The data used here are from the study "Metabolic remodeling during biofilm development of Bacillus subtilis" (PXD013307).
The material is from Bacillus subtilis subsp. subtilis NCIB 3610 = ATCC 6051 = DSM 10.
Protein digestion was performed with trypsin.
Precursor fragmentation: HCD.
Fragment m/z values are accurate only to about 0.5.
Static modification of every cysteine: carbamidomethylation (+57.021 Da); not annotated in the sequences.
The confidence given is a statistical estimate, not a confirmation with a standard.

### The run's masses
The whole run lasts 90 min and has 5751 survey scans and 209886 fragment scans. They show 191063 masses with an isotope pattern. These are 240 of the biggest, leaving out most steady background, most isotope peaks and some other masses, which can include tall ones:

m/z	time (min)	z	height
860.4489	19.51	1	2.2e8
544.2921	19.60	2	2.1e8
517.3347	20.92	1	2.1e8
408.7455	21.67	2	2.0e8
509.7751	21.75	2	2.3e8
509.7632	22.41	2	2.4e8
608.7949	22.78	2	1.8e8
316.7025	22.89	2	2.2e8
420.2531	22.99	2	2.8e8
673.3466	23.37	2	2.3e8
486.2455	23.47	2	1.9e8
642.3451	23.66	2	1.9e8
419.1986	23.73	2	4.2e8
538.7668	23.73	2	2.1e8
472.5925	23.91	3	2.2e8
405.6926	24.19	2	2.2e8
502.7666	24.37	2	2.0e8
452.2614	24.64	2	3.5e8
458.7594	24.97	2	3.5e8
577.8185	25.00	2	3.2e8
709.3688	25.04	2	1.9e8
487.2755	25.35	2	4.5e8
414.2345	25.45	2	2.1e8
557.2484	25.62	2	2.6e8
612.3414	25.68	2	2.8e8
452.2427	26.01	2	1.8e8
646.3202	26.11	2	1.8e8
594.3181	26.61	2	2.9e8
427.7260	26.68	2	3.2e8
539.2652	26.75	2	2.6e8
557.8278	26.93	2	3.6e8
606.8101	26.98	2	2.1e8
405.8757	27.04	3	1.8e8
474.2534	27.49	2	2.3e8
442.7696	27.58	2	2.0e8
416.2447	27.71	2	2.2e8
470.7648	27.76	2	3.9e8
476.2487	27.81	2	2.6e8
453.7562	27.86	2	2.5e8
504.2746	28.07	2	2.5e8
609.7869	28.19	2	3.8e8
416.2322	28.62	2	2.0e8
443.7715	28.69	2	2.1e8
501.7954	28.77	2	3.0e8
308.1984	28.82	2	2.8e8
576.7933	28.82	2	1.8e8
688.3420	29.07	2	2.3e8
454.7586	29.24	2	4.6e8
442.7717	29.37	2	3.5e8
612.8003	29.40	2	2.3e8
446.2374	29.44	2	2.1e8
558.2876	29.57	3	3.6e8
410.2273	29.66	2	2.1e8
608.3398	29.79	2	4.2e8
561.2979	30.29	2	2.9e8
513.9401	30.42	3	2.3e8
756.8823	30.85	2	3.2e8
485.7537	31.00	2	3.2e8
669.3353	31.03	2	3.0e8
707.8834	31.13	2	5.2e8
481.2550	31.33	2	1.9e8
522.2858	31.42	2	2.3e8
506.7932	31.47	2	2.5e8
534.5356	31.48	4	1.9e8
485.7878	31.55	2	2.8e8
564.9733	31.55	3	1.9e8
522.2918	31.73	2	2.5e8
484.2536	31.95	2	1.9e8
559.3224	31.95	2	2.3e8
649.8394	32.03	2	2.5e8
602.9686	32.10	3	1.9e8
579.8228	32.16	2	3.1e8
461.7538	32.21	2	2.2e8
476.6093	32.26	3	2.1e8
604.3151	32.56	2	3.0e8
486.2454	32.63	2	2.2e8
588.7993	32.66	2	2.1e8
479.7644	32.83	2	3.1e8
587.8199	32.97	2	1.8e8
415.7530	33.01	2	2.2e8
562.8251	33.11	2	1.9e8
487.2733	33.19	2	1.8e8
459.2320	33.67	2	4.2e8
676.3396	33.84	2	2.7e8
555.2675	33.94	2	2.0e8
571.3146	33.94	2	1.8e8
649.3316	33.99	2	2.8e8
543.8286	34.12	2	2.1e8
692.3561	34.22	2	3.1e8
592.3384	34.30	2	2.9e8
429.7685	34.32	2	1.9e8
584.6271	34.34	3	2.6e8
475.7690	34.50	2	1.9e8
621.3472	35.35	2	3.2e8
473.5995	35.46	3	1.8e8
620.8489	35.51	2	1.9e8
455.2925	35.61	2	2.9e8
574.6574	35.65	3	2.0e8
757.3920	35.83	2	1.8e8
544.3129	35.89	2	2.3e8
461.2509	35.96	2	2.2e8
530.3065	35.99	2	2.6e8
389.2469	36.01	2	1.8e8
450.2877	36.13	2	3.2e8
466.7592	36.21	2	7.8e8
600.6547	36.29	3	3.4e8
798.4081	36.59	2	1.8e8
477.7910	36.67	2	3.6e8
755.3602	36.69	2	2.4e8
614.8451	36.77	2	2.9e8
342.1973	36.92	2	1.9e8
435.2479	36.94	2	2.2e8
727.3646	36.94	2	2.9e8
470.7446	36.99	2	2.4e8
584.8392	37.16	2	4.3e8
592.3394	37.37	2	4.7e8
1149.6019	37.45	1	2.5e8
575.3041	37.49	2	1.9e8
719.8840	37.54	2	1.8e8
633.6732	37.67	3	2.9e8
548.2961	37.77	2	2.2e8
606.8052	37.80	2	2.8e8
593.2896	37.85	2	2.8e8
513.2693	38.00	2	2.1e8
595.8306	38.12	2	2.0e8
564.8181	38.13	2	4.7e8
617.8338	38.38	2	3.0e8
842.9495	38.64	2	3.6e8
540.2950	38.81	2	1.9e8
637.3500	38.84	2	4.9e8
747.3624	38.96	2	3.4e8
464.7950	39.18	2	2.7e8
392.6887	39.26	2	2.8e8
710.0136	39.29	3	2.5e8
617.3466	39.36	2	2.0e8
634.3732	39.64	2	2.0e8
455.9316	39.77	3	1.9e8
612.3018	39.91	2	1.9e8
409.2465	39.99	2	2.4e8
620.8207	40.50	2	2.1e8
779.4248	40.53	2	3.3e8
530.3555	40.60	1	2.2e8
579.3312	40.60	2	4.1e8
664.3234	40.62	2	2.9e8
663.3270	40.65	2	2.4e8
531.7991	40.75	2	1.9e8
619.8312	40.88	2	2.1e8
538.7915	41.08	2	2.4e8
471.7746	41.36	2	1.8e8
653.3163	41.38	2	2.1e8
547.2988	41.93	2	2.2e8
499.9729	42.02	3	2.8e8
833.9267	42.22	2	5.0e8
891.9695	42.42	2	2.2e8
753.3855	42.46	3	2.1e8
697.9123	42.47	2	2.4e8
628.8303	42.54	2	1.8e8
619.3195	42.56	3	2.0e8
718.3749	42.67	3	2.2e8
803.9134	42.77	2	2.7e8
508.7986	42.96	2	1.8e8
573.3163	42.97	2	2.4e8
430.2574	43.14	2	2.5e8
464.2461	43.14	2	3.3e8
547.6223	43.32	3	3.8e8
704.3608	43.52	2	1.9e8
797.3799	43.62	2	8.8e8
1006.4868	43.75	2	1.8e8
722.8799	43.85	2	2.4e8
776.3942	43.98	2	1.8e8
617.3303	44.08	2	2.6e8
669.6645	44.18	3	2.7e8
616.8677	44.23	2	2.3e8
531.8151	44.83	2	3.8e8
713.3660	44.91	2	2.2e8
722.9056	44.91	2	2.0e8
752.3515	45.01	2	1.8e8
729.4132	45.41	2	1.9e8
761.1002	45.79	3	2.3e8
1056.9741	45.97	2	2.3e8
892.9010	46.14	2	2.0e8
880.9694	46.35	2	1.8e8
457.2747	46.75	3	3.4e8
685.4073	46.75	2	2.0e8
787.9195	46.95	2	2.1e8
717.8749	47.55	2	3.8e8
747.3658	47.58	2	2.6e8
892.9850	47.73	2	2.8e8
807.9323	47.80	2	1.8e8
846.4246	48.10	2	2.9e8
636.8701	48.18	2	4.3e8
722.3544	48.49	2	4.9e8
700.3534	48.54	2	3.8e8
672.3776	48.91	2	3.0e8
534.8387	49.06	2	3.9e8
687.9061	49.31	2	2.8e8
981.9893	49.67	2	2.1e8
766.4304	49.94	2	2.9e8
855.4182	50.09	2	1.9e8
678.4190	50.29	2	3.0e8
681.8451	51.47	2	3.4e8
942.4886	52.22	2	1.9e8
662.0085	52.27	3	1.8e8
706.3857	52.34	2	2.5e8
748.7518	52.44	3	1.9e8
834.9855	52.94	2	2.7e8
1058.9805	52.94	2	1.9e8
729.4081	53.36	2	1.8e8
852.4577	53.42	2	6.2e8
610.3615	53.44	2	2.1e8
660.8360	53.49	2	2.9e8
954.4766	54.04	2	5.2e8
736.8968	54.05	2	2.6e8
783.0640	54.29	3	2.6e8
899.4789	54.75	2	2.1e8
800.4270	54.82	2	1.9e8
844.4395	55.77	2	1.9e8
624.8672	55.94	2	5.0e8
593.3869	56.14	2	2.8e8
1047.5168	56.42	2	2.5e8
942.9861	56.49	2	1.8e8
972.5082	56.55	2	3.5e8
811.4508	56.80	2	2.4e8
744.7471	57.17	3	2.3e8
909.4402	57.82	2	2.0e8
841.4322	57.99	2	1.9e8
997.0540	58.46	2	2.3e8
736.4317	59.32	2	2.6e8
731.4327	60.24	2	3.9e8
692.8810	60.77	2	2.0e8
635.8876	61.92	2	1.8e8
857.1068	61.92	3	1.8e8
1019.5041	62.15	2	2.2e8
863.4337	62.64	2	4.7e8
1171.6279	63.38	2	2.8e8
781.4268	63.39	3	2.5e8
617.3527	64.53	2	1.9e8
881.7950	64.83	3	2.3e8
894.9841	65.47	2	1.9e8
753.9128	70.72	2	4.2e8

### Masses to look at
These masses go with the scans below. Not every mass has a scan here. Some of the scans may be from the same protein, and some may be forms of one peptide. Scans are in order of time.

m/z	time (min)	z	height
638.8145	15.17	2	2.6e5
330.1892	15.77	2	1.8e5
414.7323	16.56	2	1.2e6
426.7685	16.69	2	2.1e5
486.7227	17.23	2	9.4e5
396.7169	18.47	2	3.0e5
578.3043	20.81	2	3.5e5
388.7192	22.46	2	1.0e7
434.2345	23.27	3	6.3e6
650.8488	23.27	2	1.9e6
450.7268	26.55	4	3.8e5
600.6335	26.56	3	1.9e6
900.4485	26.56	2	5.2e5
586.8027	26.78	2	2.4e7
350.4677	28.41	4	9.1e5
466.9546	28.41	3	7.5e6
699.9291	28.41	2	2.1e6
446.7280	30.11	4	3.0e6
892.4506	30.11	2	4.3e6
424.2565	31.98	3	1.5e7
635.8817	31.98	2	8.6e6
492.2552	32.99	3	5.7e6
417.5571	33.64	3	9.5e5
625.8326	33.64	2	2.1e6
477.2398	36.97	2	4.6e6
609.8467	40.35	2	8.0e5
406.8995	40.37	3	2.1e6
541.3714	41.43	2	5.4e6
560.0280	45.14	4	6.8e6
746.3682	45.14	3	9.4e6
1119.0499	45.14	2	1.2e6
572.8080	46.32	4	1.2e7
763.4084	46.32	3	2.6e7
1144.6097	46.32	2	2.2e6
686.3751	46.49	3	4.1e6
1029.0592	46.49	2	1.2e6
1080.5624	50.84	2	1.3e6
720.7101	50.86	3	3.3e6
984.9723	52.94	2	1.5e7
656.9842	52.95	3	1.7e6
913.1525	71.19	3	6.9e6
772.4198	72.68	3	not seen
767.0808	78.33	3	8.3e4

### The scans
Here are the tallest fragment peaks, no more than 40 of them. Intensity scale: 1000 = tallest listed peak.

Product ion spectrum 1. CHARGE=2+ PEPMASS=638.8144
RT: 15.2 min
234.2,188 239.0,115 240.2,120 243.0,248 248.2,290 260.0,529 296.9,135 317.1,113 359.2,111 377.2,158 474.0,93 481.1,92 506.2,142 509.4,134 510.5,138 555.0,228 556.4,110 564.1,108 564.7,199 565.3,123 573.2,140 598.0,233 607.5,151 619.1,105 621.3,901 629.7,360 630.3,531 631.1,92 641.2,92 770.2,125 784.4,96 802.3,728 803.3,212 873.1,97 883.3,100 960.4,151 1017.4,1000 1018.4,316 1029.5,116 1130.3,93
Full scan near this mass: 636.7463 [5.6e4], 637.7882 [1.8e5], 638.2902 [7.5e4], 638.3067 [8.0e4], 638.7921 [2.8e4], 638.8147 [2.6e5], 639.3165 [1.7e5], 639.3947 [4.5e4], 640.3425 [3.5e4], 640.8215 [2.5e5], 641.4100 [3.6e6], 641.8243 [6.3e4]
Peak labels: 248.2: y2 | 377.2: y3 | 506.2: y4 | 802.3: y7 | 960.4: y9 | 1017.4: y10 | 509.4: y10^2 | 573.2: y11^2 | 260.0: b2 | 317.1: b3 | 1029.5: b10 | 359.2: y3-H2O | 784.4: y7-H2O | 243.0: b2-NH3 | 883.3: b9-NH3 | 629.7: parent-H2O^2 | 803.3: y7 13C | 1018.4: y10 13C
Candidates:
* MQGSAPAKEETK (prob. 0.99)
From: Methionine--tRNA ligase (metG, P37465)

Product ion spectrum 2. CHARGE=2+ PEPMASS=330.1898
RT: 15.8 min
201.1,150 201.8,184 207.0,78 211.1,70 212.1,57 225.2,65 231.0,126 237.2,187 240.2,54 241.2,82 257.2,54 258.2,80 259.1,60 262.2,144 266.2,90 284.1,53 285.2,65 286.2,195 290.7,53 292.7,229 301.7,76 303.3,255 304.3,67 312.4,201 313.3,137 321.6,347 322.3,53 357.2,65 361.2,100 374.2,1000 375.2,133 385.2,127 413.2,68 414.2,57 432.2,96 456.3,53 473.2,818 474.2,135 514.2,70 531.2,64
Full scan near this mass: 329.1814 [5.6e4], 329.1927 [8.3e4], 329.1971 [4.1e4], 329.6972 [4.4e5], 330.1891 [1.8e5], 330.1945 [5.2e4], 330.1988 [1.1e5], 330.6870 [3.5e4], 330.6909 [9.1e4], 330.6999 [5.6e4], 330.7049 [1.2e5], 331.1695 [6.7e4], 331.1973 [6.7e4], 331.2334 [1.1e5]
Peak labels: 374.2: y4 | 473.2: y5 | 237.2: y5^2 | 286.2: b3 | 357.2: y4-NH3 | 258.2: a3 | 321.6: parent-H2O^2 | 375.2: y4 13C | 474.2: y5 13C
Candidates:
* GEVIGGK (prob. 0.60)
From: Methionine--tRNA ligase (metG, P37465), if the peptide is right

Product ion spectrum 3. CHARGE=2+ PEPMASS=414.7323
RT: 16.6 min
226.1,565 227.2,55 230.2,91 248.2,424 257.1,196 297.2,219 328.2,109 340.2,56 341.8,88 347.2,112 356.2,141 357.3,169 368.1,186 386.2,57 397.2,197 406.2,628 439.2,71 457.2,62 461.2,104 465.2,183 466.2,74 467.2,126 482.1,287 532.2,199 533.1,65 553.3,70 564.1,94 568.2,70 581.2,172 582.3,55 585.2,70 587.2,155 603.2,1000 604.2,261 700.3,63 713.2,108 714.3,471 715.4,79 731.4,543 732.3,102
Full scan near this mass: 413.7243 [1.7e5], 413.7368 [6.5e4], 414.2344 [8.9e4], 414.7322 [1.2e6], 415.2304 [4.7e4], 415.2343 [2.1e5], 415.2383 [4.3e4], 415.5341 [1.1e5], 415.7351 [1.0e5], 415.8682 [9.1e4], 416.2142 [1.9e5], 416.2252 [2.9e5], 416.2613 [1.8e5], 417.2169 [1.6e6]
Peak labels: 248.2: y2 | 347.2: y3 | 461.2: y4 | 532.2: y5 | 603.2: y6 | 731.4: y7 | 226.1: b2 | 297.2: b3 | 368.1: b4 | 482.1: b5 | 581.2: b6 | 585.2: y6-H2O | 714.3: y7-NH3 | 465.2: b5-NH3 | 564.1: b6-NH3 | 340.2: a4 | 553.3: a6 | 466.2: b5-NH3 13C | 533.1: y5 13C | 582.3: b6 13C | 604.2: y6 13C | 715.4: y7-NH3 13C | 732.3: y7 13C
Candidates:
* PQAANVTK (prob. 0.99)
From: Cold shock protein CspB (cspB, P32081)

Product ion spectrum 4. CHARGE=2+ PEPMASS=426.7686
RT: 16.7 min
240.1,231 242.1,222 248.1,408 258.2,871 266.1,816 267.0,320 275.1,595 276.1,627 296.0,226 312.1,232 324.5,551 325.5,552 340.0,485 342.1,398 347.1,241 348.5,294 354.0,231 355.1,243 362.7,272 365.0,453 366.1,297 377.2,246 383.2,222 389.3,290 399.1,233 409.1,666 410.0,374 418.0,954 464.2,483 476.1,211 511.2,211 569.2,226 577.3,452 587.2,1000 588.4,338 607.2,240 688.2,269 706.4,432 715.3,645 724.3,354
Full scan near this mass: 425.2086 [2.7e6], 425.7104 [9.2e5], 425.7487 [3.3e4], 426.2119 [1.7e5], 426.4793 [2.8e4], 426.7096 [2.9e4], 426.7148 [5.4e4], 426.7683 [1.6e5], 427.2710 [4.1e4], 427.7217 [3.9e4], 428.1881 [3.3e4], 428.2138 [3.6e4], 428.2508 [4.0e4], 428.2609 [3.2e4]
Peak labels: 276.1: y2 | 389.3: y3 | 587.2: y5 | 715.3: y6 | 266.1: b2 | 365.0: b3 | 464.2: b4 | 577.3: b5 | 706.4: b6 | 248.1: b2-H2O | 347.1: b3-H2O | 688.2: b6-H2O | 418.0: parent-H2O^2 | 588.4: y5 13C
Candidates:
* HKVVIEK (prob. 0.99)
From: Methionine--tRNA ligase (metG, P37465)

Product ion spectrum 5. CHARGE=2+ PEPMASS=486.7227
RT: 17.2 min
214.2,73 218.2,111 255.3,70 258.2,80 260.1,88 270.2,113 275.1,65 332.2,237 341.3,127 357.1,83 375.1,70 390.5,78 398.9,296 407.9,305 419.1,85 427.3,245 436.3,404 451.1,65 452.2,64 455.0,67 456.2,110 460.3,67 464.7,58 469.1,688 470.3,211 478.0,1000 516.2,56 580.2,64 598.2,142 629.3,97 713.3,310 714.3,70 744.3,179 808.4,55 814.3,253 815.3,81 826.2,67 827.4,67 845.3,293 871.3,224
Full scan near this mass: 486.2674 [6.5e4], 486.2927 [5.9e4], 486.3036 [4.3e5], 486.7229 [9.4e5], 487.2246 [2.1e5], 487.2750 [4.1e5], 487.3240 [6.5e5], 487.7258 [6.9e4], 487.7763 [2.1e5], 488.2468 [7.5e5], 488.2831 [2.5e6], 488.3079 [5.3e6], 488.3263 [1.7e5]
Peak labels: 275.1: y2 | 332.2: y3 | 469.1: y4 | 598.2: y5 | 713.3: y6 | 814.3: y7 | 407.9: y7^2 | 871.3: y8 | 436.3: y8^2 | 260.1: b3 | 375.1: b4 | 826.2: b8 | 258.2: y2-NH3 | 451.1: y4-H2O | 580.2: y5-H2O | 427.3: y8-H2O^2 | 808.4: b8-H2O | 357.1: b4-H2O or y6^2 | 478.0: parent-H2O^2 | 470.3: y4 13C | 714.3: y6 13C | 815.3: y7 13C
Candidates:
* TGTDEHGQK (prob. 0.99)
From: Methionine--tRNA ligase (metG, P37465)

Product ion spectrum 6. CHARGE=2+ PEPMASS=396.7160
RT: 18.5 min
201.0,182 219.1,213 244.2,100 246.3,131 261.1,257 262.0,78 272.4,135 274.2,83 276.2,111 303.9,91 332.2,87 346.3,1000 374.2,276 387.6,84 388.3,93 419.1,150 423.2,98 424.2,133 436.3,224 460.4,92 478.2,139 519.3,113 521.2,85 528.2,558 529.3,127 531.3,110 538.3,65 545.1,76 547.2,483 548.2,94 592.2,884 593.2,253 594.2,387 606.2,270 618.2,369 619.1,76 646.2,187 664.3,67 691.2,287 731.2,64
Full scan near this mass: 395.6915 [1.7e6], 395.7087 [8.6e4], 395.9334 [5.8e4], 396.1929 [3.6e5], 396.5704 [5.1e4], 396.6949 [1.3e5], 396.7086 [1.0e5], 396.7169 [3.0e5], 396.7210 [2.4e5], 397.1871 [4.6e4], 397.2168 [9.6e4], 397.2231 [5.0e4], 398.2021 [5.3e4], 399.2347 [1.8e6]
Peak labels: 261.1: y2 | 374.2: y3 | 521.2: y4 | 592.2: y5 | 691.2: y6 | 346.3: y6^2 | 201.0: b2 | 419.1: b4 | 646.2: b6 | 387.6: parent-H2O^2 | 593.2: y5 13C
Candidates:
* TVAM(ox)INK (prob. 0.80)
From: Methionine--tRNA ligase (metG, P37465), if the peptide is right

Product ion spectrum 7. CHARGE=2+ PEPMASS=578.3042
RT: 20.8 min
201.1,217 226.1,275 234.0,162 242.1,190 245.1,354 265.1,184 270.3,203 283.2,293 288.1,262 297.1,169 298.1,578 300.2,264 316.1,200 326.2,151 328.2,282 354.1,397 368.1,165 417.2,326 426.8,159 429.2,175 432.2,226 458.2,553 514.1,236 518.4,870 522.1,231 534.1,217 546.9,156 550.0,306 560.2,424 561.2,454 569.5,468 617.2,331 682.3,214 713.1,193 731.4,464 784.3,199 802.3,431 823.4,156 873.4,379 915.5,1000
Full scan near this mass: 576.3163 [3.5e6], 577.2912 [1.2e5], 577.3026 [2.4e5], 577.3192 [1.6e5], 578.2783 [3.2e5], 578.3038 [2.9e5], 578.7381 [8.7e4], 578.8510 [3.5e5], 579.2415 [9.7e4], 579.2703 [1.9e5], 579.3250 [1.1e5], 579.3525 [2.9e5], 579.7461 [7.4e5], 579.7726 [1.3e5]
Peak labels: no assignments
Candidates: none found

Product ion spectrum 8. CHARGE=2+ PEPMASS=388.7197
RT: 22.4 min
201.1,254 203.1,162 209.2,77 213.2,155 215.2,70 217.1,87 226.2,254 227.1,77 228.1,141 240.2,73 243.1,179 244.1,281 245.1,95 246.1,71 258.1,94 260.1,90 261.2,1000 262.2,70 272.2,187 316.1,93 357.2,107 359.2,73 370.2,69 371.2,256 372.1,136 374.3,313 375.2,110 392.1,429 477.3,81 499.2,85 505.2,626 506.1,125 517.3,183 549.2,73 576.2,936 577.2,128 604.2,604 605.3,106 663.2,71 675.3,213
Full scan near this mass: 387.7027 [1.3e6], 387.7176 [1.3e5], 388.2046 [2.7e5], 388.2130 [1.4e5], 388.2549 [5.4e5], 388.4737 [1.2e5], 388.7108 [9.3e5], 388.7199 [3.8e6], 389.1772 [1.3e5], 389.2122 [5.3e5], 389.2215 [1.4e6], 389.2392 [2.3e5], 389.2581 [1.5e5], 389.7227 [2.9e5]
Peak labels: 261.2: y2 | 374.3: y3 | 505.2: y4 | 576.2: y5 | 675.3: y6 | 201.1: b2 | 272.2: b3 | 243.1: y2-H2O | 357.2: y3-NH3 | 244.1: a3 or y2-NH3 | 375.2: y3 13C | 506.1: y4 13C | 577.2: y5 13C
Candidates:
* TVAMINK (prob. 0.80)
* TAVLMNK (prob. 0.10)
Another sequence also explains some of the peaks.
From: Methionine--tRNA ligase (metG, P37465), if the peptide is right

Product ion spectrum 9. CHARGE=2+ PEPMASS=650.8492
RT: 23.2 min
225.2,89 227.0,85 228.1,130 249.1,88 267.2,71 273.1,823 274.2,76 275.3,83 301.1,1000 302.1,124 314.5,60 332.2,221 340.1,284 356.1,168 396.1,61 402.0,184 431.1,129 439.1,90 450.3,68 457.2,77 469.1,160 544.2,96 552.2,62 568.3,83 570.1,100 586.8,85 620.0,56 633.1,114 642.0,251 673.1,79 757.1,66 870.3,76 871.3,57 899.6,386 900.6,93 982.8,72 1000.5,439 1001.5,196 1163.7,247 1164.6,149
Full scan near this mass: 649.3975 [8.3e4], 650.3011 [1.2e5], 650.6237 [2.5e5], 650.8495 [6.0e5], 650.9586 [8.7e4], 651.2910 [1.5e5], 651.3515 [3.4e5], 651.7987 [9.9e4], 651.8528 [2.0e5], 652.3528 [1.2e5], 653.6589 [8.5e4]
Peak labels: 275.3: y2 | 332.2: y3 | 431.1: y4 | 544.2: y5 | 673.1: y6 | 899.6: y8 | 450.3: y8^2 | 1000.5: y9 | 1163.7: y10 | 301.1: b2 | 402.0: b3 | 757.1: b6 | 870.3: b7 | 273.1: a2 | 642.0: parent-H2O^2 | 900.6: y8 13C | 1001.5: y9 13C | 1164.6: y10 13C
Candidates:
* HYTPEELVGKK (prob. 0.99)
From: Methionine--tRNA ligase (metG, P37465)

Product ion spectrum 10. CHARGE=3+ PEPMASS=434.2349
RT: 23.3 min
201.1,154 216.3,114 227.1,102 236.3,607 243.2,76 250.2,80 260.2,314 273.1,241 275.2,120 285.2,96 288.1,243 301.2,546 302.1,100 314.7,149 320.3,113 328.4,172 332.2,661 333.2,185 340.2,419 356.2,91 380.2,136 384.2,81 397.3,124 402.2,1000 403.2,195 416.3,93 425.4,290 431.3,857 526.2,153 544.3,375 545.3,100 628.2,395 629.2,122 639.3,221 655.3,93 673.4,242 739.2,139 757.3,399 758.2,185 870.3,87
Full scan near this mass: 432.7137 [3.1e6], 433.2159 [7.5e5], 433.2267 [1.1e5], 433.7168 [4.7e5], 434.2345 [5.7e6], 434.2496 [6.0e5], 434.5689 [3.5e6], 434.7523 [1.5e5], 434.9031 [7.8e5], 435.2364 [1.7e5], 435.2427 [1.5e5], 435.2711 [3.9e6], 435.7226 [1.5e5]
Same neutral mass as scan 9, at another charge and at about the same time. Recurring here: scan 9's b3, b6, b7, y2, y3, y4, y5 and y6.
Peak labels: 275.2: y2 | 332.2: y3 | 431.3: y4 | 216.3: y4^2 | 544.3: y5 | 673.4: y6 | 301.2: b2 | 402.2: b3 | 250.2: b4^2 | 628.2: b5 | 314.7: b5^2 | 757.3: b6 | 870.3: b7 | 655.3: y6-H2O | 384.2: b3-H2O | 739.2: b6-H2O | 273.1: a2 | 403.2: b3 13C | 545.3: y5 13C | 629.2: b5 13C | 758.2: b6 13C
Candidates:
* HYTPEELVGKK (prob. 0.99)
From: Methionine--tRNA ligase (metG, P37465)

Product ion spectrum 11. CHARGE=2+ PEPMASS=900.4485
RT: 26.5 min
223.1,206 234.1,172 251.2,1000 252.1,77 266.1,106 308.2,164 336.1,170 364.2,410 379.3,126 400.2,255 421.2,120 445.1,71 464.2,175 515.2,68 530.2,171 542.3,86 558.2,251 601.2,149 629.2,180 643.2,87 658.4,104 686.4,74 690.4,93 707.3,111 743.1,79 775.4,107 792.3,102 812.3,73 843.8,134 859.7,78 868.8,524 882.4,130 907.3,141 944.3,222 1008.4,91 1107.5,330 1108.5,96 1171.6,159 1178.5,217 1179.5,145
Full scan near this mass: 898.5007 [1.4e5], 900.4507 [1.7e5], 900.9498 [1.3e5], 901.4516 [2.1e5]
Peak labels: 464.2: y4 | 707.3: y7 | 907.3: y9 | 1008.4: y10 | 1171.6: y11 | 843.8: y16^2 | 251.2: b2 | 364.2: b3 | 421.2: b4 | 558.2: b5 | 629.2: b6 | 792.3: b7 | 445.1: y9-H2O^2 | 223.1: a2 | 336.1: a3 | 530.2: a5 | 775.4: y15^2 or b7-NH3
Candidates:
* LHIGHAYTTVAGDAM(ox)AR (prob. 0.99)
From: Methionine--tRNA ligase (metG, P37465)

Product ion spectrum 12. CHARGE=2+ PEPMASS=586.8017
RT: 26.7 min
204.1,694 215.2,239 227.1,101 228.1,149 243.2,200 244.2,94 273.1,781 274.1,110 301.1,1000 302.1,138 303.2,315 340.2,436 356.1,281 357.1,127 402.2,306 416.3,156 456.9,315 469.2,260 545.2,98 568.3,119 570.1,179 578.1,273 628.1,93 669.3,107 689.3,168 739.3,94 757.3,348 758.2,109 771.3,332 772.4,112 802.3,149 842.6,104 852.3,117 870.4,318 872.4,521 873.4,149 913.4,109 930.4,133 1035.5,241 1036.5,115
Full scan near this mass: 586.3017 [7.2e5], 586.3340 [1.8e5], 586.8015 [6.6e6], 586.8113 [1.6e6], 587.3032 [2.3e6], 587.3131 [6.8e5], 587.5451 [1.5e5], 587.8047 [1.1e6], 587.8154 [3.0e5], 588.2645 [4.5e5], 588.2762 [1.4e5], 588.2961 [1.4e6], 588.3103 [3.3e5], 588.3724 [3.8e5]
Against scan 10, the neutral mass is about 128.09 Da lighter. Shared peaks include that scan's b2, b3, b5, b6 and b7. Shifted by that mass: that scan's y3 to 204.1 (y2 here), y4 to 303.2 (y3 here), y5 to 416.3 (y4 here), y6 to 545.2 (y5 here).
Peak labels: 204.1: y2 | 303.2: y3 | 416.3: y4 | 545.2: y5 | 771.3: y7 | 872.4: y8 | 1035.5: y9 | 301.1: b2 | 402.2: b3 | 628.1: b5 | 757.3: b6 | 870.4: b7 | 739.3: b6-H2O | 852.3: b7-H2O | 273.1: a2 | 578.1: parent-H2O^2 | 758.2: b6 13C | 772.4: y7 13C | 873.4: y8 13C | 1036.5: y9 13C
Candidates:
* HYTPEELVGK (prob. 0.99)
From: Methionine--tRNA ligase (metG, P37465)

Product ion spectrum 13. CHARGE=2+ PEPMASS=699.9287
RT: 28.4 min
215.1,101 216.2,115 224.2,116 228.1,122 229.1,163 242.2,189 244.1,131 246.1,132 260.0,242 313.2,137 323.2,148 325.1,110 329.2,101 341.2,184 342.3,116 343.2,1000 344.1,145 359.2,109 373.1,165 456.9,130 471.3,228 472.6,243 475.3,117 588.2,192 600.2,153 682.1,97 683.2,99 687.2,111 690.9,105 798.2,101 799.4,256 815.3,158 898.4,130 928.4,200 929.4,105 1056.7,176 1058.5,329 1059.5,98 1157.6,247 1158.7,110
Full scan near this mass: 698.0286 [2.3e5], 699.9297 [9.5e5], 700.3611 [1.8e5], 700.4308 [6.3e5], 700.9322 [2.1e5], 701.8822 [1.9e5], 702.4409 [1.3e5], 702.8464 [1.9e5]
Peak labels: 246.1: y2 | 343.2: y3 | 471.3: y4 | 799.4: y7 | 898.4: y8 | 1058.5: y9 | 1157.6: y10 | 242.2: b2 | 341.2: b3 | 600.2: b5 | 815.3: b7 | 928.4: b8 | 1056.7: b9 | 228.1: y2-H2O | 229.1: y2-NH3 | 325.1: y3-H2O | 224.2: b2-H2O | 323.2: b3-H2O | 683.2: b6-H2O | 313.2: a3 | 690.9: parent-H2O^2 | 929.4: b8 13C | 1059.5: y9 13C | 1158.7: y10 13C
Candidates:
* KLVCVTNLKPVK (prob. 0.99)
From: Methionine--tRNA ligase (metG, P37465)

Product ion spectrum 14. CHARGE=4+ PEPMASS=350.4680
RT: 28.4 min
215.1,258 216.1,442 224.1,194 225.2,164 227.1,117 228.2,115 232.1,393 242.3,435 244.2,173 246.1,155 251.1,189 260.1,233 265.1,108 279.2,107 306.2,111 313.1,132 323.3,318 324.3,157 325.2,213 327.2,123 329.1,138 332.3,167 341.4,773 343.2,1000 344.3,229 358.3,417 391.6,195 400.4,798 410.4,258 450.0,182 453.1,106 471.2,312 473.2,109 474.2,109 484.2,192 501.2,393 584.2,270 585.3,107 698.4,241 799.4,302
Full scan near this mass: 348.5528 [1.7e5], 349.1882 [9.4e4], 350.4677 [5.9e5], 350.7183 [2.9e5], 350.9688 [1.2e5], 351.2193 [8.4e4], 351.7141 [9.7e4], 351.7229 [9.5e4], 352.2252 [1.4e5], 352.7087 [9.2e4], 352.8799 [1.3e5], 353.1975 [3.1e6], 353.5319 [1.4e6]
Same neutral mass as scan 13, at another charge and at about the same time. The peaks in common include scan 13's b2, b3, y2, y3, y4 and y7.
Peak labels: 246.1: y2 | 343.2: y3 | 471.2: y4 | 584.2: y5 | 698.4: y6 | 799.4: y7 | 400.4: y7^2 | 450.0: y8^2 | 242.3: b2 | 341.4: b3 | 501.2: b4 | 251.1: b4^2 | 325.2: y3-H2O | 224.1: b2-H2O | 323.3: b3-H2O | 484.2: b4-NH3 | 313.1: a3 | 585.3: y5 13C
Candidates:
* KLVCVTNLKPVK (prob. 0.99)
From: Methionine--tRNA ligase (metG, P37465)

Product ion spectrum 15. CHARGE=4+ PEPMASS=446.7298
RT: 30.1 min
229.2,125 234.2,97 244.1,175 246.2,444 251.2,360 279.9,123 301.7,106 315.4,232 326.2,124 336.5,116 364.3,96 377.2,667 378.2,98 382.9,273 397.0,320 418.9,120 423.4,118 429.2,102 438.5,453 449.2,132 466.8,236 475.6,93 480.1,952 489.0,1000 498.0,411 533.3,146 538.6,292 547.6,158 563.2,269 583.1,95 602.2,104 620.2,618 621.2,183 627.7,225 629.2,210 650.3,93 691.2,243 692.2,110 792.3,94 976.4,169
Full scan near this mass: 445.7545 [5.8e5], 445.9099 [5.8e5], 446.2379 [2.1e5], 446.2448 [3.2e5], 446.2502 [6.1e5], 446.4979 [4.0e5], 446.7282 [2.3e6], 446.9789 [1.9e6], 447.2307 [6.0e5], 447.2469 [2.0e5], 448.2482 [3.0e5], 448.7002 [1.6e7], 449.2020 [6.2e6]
Relative to scan 11, the neutral mass is about 15.99 Da lighter. The peaks in common include that scan's b2, b3, b6 and b7. Moved by the same mass: scan 11's y7 to 691.2.
Peak labels: 246.2: y2 | 377.2: y3 | 563.2: y5 | 620.2: y6 | 691.2: y7 | 251.2: b2 | 364.3: b3 | 279.9: b5^2 | 629.2: b6 | 792.3: b7 | 397.0: b7^2 | 498.0: b9^2 | 547.6: b10^2 | 583.1: b11^2 | 976.4: b9-H2O | 489.0: b9-H2O^2 | 602.2: y6-H2O or b12-H2O^2 | 378.2: y3 13C | 621.2: y6 13C | 692.2: y7 13C
Candidates:
* LHIGHAYTTVAGDAMAR (prob. 0.99)
From: Methionine--tRNA ligase (metG, P37465)

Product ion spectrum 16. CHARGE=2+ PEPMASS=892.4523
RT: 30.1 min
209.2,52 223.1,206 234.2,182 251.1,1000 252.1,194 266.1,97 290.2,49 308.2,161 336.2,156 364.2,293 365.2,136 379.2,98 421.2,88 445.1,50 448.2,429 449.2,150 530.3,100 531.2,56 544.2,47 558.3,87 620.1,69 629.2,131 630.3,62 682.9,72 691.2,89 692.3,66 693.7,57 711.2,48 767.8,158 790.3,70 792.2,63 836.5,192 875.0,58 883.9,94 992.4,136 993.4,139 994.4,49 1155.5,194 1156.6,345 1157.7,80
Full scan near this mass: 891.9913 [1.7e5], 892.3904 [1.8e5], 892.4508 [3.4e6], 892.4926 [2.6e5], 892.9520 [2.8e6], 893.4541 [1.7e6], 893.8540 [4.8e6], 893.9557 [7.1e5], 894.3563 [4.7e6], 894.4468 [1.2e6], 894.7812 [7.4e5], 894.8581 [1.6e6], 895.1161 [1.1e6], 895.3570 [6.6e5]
The same neutral mass as scan 15, at another charge and at about the same time. The peaks in common include that scan's b2, b3, b6, y6 and y7.
Peak labels: 448.2: y4 | 620.1: y6 | 691.2: y7 | 790.3: y8 | 992.4: y10 | 1155.5: y11 | 767.8: y15^2 | 251.1: b2 | 364.2: b3 | 421.2: b4 | 558.3: b5 | 629.2: b6 | 223.1: a2 | 336.2: a3 | 530.3: a5 | 449.2: y4 13C | 630.3: b6 13C
Candidates:
* LHIGHAYTTVAGDAMAR (prob. 0.99)
From: Methionine--tRNA ligase (metG, P37465)

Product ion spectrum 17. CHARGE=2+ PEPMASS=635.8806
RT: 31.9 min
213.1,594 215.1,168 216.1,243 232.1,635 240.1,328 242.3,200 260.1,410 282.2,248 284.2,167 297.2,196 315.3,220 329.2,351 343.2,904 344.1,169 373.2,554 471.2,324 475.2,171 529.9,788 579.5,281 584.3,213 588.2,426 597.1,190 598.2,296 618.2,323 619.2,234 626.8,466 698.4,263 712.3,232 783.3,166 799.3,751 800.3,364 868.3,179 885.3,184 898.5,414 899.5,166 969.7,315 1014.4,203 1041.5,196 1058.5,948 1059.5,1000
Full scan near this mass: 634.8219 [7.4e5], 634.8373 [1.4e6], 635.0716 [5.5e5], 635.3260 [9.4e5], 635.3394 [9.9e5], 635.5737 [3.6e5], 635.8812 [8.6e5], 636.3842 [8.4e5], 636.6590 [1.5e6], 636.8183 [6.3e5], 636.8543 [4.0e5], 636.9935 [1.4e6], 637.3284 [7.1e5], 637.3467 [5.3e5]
Compared with scan 13, this peptide measures about 128.10 Da lighter. Recurring here: that scan's y3, y4, y7, y8 and y9. Shifted by that mass: that scan's b3 to 213.1 (b2 here).
Peak labels: 343.2: y3 | 471.2: y4 | 584.3: y5 | 698.4: y6 | 799.3: y7 | 898.5: y8 | 1058.5: y9 | 529.9: y9^2 | 579.5: y10^2 | 213.1: b2 | 373.2: b3 | 1041.5: y9-NH3 | 783.3: b7-NH3 | 626.8: parent-H2O^2 | 899.5: y8 13C
Candidates:
* LVCVTNLKPVK (prob. 0.99)
From: Methionine--tRNA ligase (metG, P37465)

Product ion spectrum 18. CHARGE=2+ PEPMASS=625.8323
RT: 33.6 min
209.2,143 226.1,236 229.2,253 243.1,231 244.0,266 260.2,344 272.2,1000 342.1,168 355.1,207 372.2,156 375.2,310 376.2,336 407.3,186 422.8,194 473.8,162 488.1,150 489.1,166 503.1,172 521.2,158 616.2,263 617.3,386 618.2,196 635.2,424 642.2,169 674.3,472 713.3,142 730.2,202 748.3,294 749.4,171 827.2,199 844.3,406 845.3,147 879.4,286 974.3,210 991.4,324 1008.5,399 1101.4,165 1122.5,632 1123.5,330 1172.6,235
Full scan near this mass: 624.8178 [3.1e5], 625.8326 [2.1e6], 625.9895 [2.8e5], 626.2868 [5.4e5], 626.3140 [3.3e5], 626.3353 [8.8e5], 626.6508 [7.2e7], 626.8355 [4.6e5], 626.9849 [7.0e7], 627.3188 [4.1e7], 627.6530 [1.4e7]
Peak labels: 260.2: y2 | 407.3: y3 | 521.2: y4 | 635.2: y5 | 748.3: y6 | 375.2: y6^2 | 879.4: y7 | 1008.5: y8 | 1122.5: y9 | 243.1: b2 | 372.2: b3 | 503.1: b4 | 616.2: b5 | 730.2: b6 | 844.3: b7 | 422.8: b7^2 | 991.4: b8 | 226.1: b2-NH3 | 355.1: b3-NH3 | 713.3: b6-NH3 | 827.2: b7-NH3 | 974.3: b8-NH3 | 749.4: y6 13C | 845.3: b7 13C | 1123.5: y9 13C
Candidates:
* KNEMINNFIK (prob. 0.99)
From: Methionine--tRNA ligase (metG, P37465)

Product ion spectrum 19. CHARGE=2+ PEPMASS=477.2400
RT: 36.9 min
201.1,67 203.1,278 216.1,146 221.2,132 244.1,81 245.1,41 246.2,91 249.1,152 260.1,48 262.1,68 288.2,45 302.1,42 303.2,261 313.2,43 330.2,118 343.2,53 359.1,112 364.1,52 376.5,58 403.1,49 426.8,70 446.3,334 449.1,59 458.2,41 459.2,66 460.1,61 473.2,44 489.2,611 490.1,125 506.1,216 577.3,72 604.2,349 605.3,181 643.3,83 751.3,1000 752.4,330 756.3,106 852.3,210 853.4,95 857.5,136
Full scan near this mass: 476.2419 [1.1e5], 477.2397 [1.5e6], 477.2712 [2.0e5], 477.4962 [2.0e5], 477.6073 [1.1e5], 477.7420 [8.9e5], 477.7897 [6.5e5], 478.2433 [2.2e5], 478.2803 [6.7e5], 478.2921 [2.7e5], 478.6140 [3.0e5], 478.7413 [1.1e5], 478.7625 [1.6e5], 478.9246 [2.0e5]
Peak labels: 246.2: y2 | 303.2: y3 | 489.2: y4 | 604.2: y5 | 751.3: y6 | 852.3: y7 | 426.8: y7^2 | 203.1: b2 | 490.1: y4 13C | 605.3: y5 13C | 752.4: y6 13C | 853.4: y7 13C
Candidates:
* TTFDWGVK (prob. 0.99)
From: Methionine--tRNA ligase (metG, P37465)

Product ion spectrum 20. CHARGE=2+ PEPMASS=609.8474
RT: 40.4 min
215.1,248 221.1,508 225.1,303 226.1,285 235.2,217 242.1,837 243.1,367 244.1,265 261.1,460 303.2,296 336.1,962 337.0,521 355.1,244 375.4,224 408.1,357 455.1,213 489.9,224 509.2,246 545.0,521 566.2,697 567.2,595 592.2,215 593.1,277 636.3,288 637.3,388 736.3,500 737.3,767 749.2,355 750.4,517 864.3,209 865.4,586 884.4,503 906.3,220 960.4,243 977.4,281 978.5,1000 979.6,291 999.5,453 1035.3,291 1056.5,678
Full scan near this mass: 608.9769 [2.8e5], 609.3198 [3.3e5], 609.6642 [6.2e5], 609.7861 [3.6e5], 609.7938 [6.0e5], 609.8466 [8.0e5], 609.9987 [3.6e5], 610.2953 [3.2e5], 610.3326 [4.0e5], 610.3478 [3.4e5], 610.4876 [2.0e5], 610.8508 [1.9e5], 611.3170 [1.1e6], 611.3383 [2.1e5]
Peak labels: 303.2: y2 | 636.3: y5 | 749.2: y6 | 375.4: y6^2 | 864.3: y7 | 977.4: y8 | 242.1: b2 | 355.1: b3 | 960.4: y8-NH3 | 225.1: b2-NH3
Candidates:
* LQLDLGFEKR (prob. 0.99)
From: Methionine--tRNA ligase (metG, P37465)

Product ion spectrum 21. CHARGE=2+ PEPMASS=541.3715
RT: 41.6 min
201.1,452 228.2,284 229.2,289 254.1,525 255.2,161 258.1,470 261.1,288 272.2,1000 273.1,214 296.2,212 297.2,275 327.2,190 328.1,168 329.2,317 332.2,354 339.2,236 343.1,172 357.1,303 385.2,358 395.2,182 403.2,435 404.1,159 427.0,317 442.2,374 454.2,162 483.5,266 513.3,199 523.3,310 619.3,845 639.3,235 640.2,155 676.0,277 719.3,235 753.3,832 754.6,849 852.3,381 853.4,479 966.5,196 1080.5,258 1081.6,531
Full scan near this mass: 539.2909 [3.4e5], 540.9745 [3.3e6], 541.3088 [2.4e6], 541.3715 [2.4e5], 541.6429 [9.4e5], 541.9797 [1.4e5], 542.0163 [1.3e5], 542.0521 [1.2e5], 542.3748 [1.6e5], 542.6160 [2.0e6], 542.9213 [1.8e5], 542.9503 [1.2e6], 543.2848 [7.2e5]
Peak labels: no assignments
Candidates: no confident match

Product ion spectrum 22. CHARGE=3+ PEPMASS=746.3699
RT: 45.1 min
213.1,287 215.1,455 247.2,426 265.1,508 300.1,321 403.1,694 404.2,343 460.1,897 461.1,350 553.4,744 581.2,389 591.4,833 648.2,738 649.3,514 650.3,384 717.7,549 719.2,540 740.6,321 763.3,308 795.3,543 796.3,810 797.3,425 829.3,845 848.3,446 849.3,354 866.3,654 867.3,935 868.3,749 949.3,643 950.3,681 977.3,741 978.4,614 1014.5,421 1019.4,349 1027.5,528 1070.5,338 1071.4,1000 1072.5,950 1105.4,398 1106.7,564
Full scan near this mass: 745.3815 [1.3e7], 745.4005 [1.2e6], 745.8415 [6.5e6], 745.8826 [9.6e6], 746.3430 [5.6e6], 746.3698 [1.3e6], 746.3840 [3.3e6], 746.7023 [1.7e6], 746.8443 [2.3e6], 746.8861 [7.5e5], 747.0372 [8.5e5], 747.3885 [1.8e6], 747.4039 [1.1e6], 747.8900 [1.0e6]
Peak labels: 719.2: y5 | 848.3: y6 | 977.3: y7 | 1105.4: y8 | 829.3: y13^2 | 300.1: b3 | 581.2: b6 | 1019.4: b10 | 740.6: parent-H2O^3
Candidates:
* SPDSGHPVELIKEESYFFR (prob. 0.90)
From: Methionine--tRNA ligase (metG, P37465)

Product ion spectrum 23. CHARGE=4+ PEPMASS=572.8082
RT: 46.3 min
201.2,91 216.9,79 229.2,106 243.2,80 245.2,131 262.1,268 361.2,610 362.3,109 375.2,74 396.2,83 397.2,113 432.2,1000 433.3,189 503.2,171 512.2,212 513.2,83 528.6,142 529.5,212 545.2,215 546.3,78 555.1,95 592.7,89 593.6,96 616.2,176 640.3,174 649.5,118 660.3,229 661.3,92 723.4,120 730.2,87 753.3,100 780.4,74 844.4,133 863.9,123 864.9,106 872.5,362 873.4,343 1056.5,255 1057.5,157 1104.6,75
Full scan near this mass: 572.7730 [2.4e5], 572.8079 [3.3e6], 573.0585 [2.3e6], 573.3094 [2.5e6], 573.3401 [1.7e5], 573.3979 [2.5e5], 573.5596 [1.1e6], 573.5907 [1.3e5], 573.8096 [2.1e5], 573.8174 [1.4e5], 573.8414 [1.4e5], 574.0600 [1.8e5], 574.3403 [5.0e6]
Compared with scan 18, this peptide measures about 1037.55 Da heavier. Recurring here: that scan's b2, b4, b5, b6 and b7.
Peak labels: 262.1: y2 | 361.2: y3 | 432.2: y4 | 216.9: y4^2 | 545.2: y5 | 660.3: y6 | 1056.5: y10 | 528.6: y10^2 | 592.7: y11^2 | 649.5: y12^2 | 723.4: y13^2 | 780.4: y14^2 | 243.2: b2 | 503.2: b4 | 616.2: b5 | 730.2: b6 | 844.4: b7 | 1104.6: b9 | 872.5: b15^2 | 362.3: y3 13C | 433.3: y4 13C | 546.3: y5 13C | 661.3: y6 13C
Candidates:
* KNEMINNFIKPGLEDLAVSR (prob. 0.99)
From: Methionine--tRNA ligase (metG, P37465)

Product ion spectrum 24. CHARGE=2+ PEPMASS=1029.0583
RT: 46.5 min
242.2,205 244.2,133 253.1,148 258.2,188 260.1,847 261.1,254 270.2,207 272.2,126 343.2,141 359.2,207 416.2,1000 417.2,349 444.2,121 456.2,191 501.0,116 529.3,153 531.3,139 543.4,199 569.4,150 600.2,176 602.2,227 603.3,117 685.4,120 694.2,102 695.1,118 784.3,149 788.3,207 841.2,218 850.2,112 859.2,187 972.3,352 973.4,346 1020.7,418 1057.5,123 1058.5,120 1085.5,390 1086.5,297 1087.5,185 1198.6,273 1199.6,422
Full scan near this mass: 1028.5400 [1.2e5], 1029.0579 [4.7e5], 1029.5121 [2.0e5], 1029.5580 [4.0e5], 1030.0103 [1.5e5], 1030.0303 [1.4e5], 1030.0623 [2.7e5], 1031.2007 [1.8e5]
Peak labels: 260.1: y2 | 359.2: y3 | 416.2: y4 | 531.3: y5 | 602.2: y6 | 788.3: y8 | 859.2: y9 | 1085.5: y11 | 270.2: b2 | 456.2: b4 | 569.4: b5 | 784.3: b7 | 1198.6: b11 | 1199.6: y12-NH3 | 253.1: b2-NH3 | 1057.5: a10 | 242.2: a2 or y2-H2O | 543.4: y11^2 or b10^2 | 417.2: y4 13C | 603.3: y6 13C | 1086.5: y11 13C
Candidates:
* LRGELSQGMILAGEADGVLK (prob. 0.99)
From: Methionine--tRNA ligase (metG, P37465)

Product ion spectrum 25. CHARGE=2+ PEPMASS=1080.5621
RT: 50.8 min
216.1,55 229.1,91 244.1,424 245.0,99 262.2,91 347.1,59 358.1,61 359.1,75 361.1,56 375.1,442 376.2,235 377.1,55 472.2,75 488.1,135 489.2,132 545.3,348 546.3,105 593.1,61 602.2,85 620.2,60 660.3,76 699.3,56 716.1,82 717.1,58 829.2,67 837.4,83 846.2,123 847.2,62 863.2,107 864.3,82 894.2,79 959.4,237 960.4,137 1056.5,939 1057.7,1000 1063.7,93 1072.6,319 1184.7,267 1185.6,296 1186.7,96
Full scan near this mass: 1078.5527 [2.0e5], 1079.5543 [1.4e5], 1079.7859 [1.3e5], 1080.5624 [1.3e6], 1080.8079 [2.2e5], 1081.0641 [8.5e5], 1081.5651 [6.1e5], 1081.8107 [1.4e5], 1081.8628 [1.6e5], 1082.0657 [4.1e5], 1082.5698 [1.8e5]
Against scan 23, the neutral mass is about 128.09 Da lighter. Recurring here: that scan's y2, y3, y5, y6 and y10. Shifted by that mass: that scan's b4 to 375.1 (b3 here), b5 to 488.1 (b4 here), b6 to 602.2 (b5 here), b7 to 716.1 (b6 here).
Peak labels: 262.2: y2 | 361.1: y3 | 545.3: y5 | 660.3: y6 | 1056.5: y10 | 1184.7: y11 | 837.4: y15^2 | 244.1: b2 | 375.1: b3 | 488.1: b4 | 602.2: b5 | 716.1: b6 | 863.2: b7 | 358.1: b3-NH3 | 699.3: b6-NH3 | 846.2: b7-NH3 | 216.1: a2 | 347.1: a3 | 959.4: y9 or b8-NH3 | 546.3: y5 13C | 847.2: b7-NH3 13C
Candidates:
* NEMINNFIKPGLEDLAVSR (prob. 0.99)
From: Methionine--tRNA ligase (metG, P37465)

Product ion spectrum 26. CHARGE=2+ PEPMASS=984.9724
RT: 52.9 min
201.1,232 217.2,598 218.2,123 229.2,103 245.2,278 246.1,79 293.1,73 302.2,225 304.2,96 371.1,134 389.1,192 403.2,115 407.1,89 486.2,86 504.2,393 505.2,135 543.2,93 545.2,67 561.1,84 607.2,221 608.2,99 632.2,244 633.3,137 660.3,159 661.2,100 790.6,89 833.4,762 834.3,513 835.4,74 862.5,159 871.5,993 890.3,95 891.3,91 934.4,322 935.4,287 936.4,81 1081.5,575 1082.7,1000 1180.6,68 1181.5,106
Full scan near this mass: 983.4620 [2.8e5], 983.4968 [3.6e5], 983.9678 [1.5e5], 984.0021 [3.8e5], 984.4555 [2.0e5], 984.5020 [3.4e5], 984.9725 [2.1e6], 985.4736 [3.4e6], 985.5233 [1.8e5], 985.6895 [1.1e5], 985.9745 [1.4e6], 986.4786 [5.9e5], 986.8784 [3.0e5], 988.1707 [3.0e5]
Peak labels: 304.2: y2 | 403.2: y3 | 607.2: y5 | 833.4: y7 | 934.4: y8 | 1081.5: y9 | 1180.6: y10 | 229.2: b2 | 201.1: a2 | 608.2: y5 13C | 834.3: y7 13C
Candidates:
* EVPFGSDGVFTPEGFVER (prob. 0.90)
From: Methionine--tRNA ligase (metG, P37465)

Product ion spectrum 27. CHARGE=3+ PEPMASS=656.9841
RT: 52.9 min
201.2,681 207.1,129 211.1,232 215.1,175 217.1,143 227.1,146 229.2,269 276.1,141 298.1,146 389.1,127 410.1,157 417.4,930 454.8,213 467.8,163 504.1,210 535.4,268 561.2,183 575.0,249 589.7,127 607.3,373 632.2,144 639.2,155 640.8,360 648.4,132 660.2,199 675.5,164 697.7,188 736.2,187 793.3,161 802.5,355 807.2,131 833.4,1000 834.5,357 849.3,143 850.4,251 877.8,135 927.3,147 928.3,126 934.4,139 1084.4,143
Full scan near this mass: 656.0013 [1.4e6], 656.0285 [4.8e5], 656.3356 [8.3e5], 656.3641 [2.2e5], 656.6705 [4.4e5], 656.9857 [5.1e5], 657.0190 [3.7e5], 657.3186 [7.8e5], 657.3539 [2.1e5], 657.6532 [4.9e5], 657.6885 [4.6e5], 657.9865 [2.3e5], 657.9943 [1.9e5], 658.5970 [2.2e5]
The same neutral mass as scan 26, in a different charge state and at about the same time. The peaks in common include scan 26's b2, y5, y7 and y8.
Peak labels: 607.3: y5 | 736.2: y6 | 833.4: y7 | 417.4: y7^2 | 934.4: y8 | 467.8: y8^2 | 229.2: b2 | 211.1: b2-H2O | 201.2: a2 | 298.1: a3 | 834.5: y7 13C
Candidates:
* EVPFGSDGVFTPEGFVER (prob. 0.90)
From: Methionine--tRNA ligase (metG, P37465)

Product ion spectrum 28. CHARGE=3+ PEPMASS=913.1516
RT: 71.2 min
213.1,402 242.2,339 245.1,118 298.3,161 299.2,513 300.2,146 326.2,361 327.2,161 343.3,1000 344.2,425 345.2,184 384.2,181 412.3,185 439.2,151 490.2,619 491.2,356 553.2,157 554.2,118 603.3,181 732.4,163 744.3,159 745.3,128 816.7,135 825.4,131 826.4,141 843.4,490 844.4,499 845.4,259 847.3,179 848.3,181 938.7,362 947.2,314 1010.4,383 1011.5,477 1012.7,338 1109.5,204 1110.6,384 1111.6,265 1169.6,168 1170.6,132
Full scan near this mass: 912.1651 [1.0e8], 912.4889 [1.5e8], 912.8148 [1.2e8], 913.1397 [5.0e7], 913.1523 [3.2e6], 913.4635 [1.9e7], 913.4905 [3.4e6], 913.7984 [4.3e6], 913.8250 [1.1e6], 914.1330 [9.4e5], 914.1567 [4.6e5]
Peak labels: no assignments
Candidates: no peptide assigned

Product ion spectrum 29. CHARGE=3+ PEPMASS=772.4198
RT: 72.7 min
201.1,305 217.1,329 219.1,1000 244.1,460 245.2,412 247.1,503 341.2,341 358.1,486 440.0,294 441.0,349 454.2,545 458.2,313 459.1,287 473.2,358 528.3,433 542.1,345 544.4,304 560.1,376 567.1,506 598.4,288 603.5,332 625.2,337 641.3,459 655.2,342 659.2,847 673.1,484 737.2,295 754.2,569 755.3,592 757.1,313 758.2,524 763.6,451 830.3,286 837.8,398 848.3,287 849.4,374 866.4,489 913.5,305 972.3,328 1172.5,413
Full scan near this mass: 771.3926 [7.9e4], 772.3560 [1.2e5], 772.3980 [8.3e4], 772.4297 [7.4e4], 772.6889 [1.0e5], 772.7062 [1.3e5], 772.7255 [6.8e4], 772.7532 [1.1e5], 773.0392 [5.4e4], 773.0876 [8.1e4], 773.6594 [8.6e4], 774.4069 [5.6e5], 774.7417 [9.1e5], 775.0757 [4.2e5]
Peak labels: 244.1: y2 | 454.2: y4 | 567.1: y5 | 866.4: y8 | 848.3: b6 | 473.2: b7^2 | 603.5: b9^2 | 830.3: b6-H2O | 358.1: a3
Candidates:
* FHTIYWPIM(ox)LMALDLPLPK (prob. 0.50)
* FHTIYWPIMLM(ox)ALDLPLPK (prob. 0.35)
The fragments leave the site open.
From: Methionine--tRNA ligase (metG, P37465)

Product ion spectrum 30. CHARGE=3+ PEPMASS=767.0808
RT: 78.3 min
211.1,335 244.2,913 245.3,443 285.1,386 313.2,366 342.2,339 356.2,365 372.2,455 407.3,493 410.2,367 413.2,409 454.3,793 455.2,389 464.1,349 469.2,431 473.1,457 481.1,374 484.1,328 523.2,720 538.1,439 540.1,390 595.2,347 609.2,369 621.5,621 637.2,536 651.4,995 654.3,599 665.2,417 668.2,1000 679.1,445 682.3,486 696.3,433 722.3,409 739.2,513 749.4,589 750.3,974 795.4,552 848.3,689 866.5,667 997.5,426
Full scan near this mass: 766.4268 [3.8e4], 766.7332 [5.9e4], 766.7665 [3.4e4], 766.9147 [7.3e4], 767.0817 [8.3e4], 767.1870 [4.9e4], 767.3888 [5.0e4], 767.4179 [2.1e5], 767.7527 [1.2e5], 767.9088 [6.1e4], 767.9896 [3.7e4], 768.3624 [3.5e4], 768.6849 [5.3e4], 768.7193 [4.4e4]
Peak labels: 244.2: y2 | 454.3: y4 | 682.3: y6 | 795.4: y7 | 866.5: y8 | 997.5: y9 | 621.5: y11^2 | 285.1: b2 | 848.3: b6 | 473.1: b7^2 | 595.2: b9^2
Candidates:
* FHTIYWPIMLMALDLPLPK (prob. 0.90)
From: Methionine--tRNA ligase (metG, P37465)

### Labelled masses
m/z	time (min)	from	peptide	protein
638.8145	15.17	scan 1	MQGSAPAKEETK	metG
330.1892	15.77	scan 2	GEVIGGK (uncertain)	metG, if the peptide is right
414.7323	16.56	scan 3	PQAANVTK	cspB
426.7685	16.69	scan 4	HKVVIEK	metG
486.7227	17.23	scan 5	TGTDEHGQK	metG
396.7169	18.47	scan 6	TVAM(ox)INK (uncertain)	metG, if the peptide is right
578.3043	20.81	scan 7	unknown	-
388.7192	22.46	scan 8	TVAMINK (uncertain)	metG, if the peptide is right
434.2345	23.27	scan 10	HYTPEELVGKK	metG
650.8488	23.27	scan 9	HYTPEELVGKK	metG
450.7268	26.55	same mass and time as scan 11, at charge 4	LHIGHAYTTVAGDAM(ox)AR	metG
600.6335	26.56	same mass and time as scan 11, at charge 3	LHIGHAYTTVAGDAM(ox)AR	metG
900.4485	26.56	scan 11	LHIGHAYTTVAGDAM(ox)AR	metG
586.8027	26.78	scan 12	HYTPEELVGK	metG
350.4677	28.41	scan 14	KLVCVTNLKPVK	metG
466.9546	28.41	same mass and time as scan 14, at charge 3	KLVCVTNLKPVK	metG
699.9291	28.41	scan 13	KLVCVTNLKPVK	metG
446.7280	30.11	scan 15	LHIGHAYTTVAGDAMAR	metG
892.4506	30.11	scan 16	LHIGHAYTTVAGDAMAR	metG
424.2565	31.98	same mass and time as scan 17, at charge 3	LVCVTNLKPVK	metG
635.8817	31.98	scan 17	LVCVTNLKPVK	metG
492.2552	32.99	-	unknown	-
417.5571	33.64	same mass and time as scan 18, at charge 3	KNEMINNFIK	metG
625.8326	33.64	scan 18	KNEMINNFIK	metG
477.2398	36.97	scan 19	TTFDWGVK	metG
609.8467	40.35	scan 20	LQLDLGFEKR	metG
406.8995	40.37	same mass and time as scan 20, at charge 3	LQLDLGFEKR	metG
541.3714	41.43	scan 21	unknown	-
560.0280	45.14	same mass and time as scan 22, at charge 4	SPDSGHPVELIKEESYFFR	metG
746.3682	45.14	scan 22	SPDSGHPVELIKEESYFFR	metG
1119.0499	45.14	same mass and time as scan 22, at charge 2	SPDSGHPVELIKEESYFFR	metG
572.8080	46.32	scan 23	KNEMINNFIKPGLEDLAVSR	metG
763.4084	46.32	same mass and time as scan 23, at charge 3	KNEMINNFIKPGLEDLAVSR	metG
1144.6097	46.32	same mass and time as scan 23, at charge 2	KNEMINNFIKPGLEDLAVSR	metG
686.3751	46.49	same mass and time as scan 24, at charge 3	LRGELSQGMILAGEADGVLK	metG
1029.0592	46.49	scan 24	LRGELSQGMILAGEADGVLK	metG
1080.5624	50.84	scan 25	NEMINNFIKPGLEDLAVSR	metG
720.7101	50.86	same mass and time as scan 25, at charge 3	NEMINNFIKPGLEDLAVSR	metG
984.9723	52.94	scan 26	EVPFGSDGVFTPEGFVER	metG
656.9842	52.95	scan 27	EVPFGSDGVFTPEGFVER	metG
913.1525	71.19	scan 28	unknown	-
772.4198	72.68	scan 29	FHTIYWPIM(ox)LMALDLPLPK (site uncertain)	metG
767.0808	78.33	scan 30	FHTIYWPIMLMALDLPLPK	metG

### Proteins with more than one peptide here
- Scans 1, 4, 5, 9, 10, 11, 12, 13, 14, 15, 16, 17, 18, 19, 20, 22, 23, 24, 25, 26, 27, 29 and 30: 17 peptides of Methionine--tRNA ligase (metG, P37465). These scans cover residues 21-37, 50-58, 103-109, 158-176, 201-228, 279-297, 341-358, 536-547, 590-599 and 608-649 of its 664 residues. Scans 2, 6 and 8 may belong here too.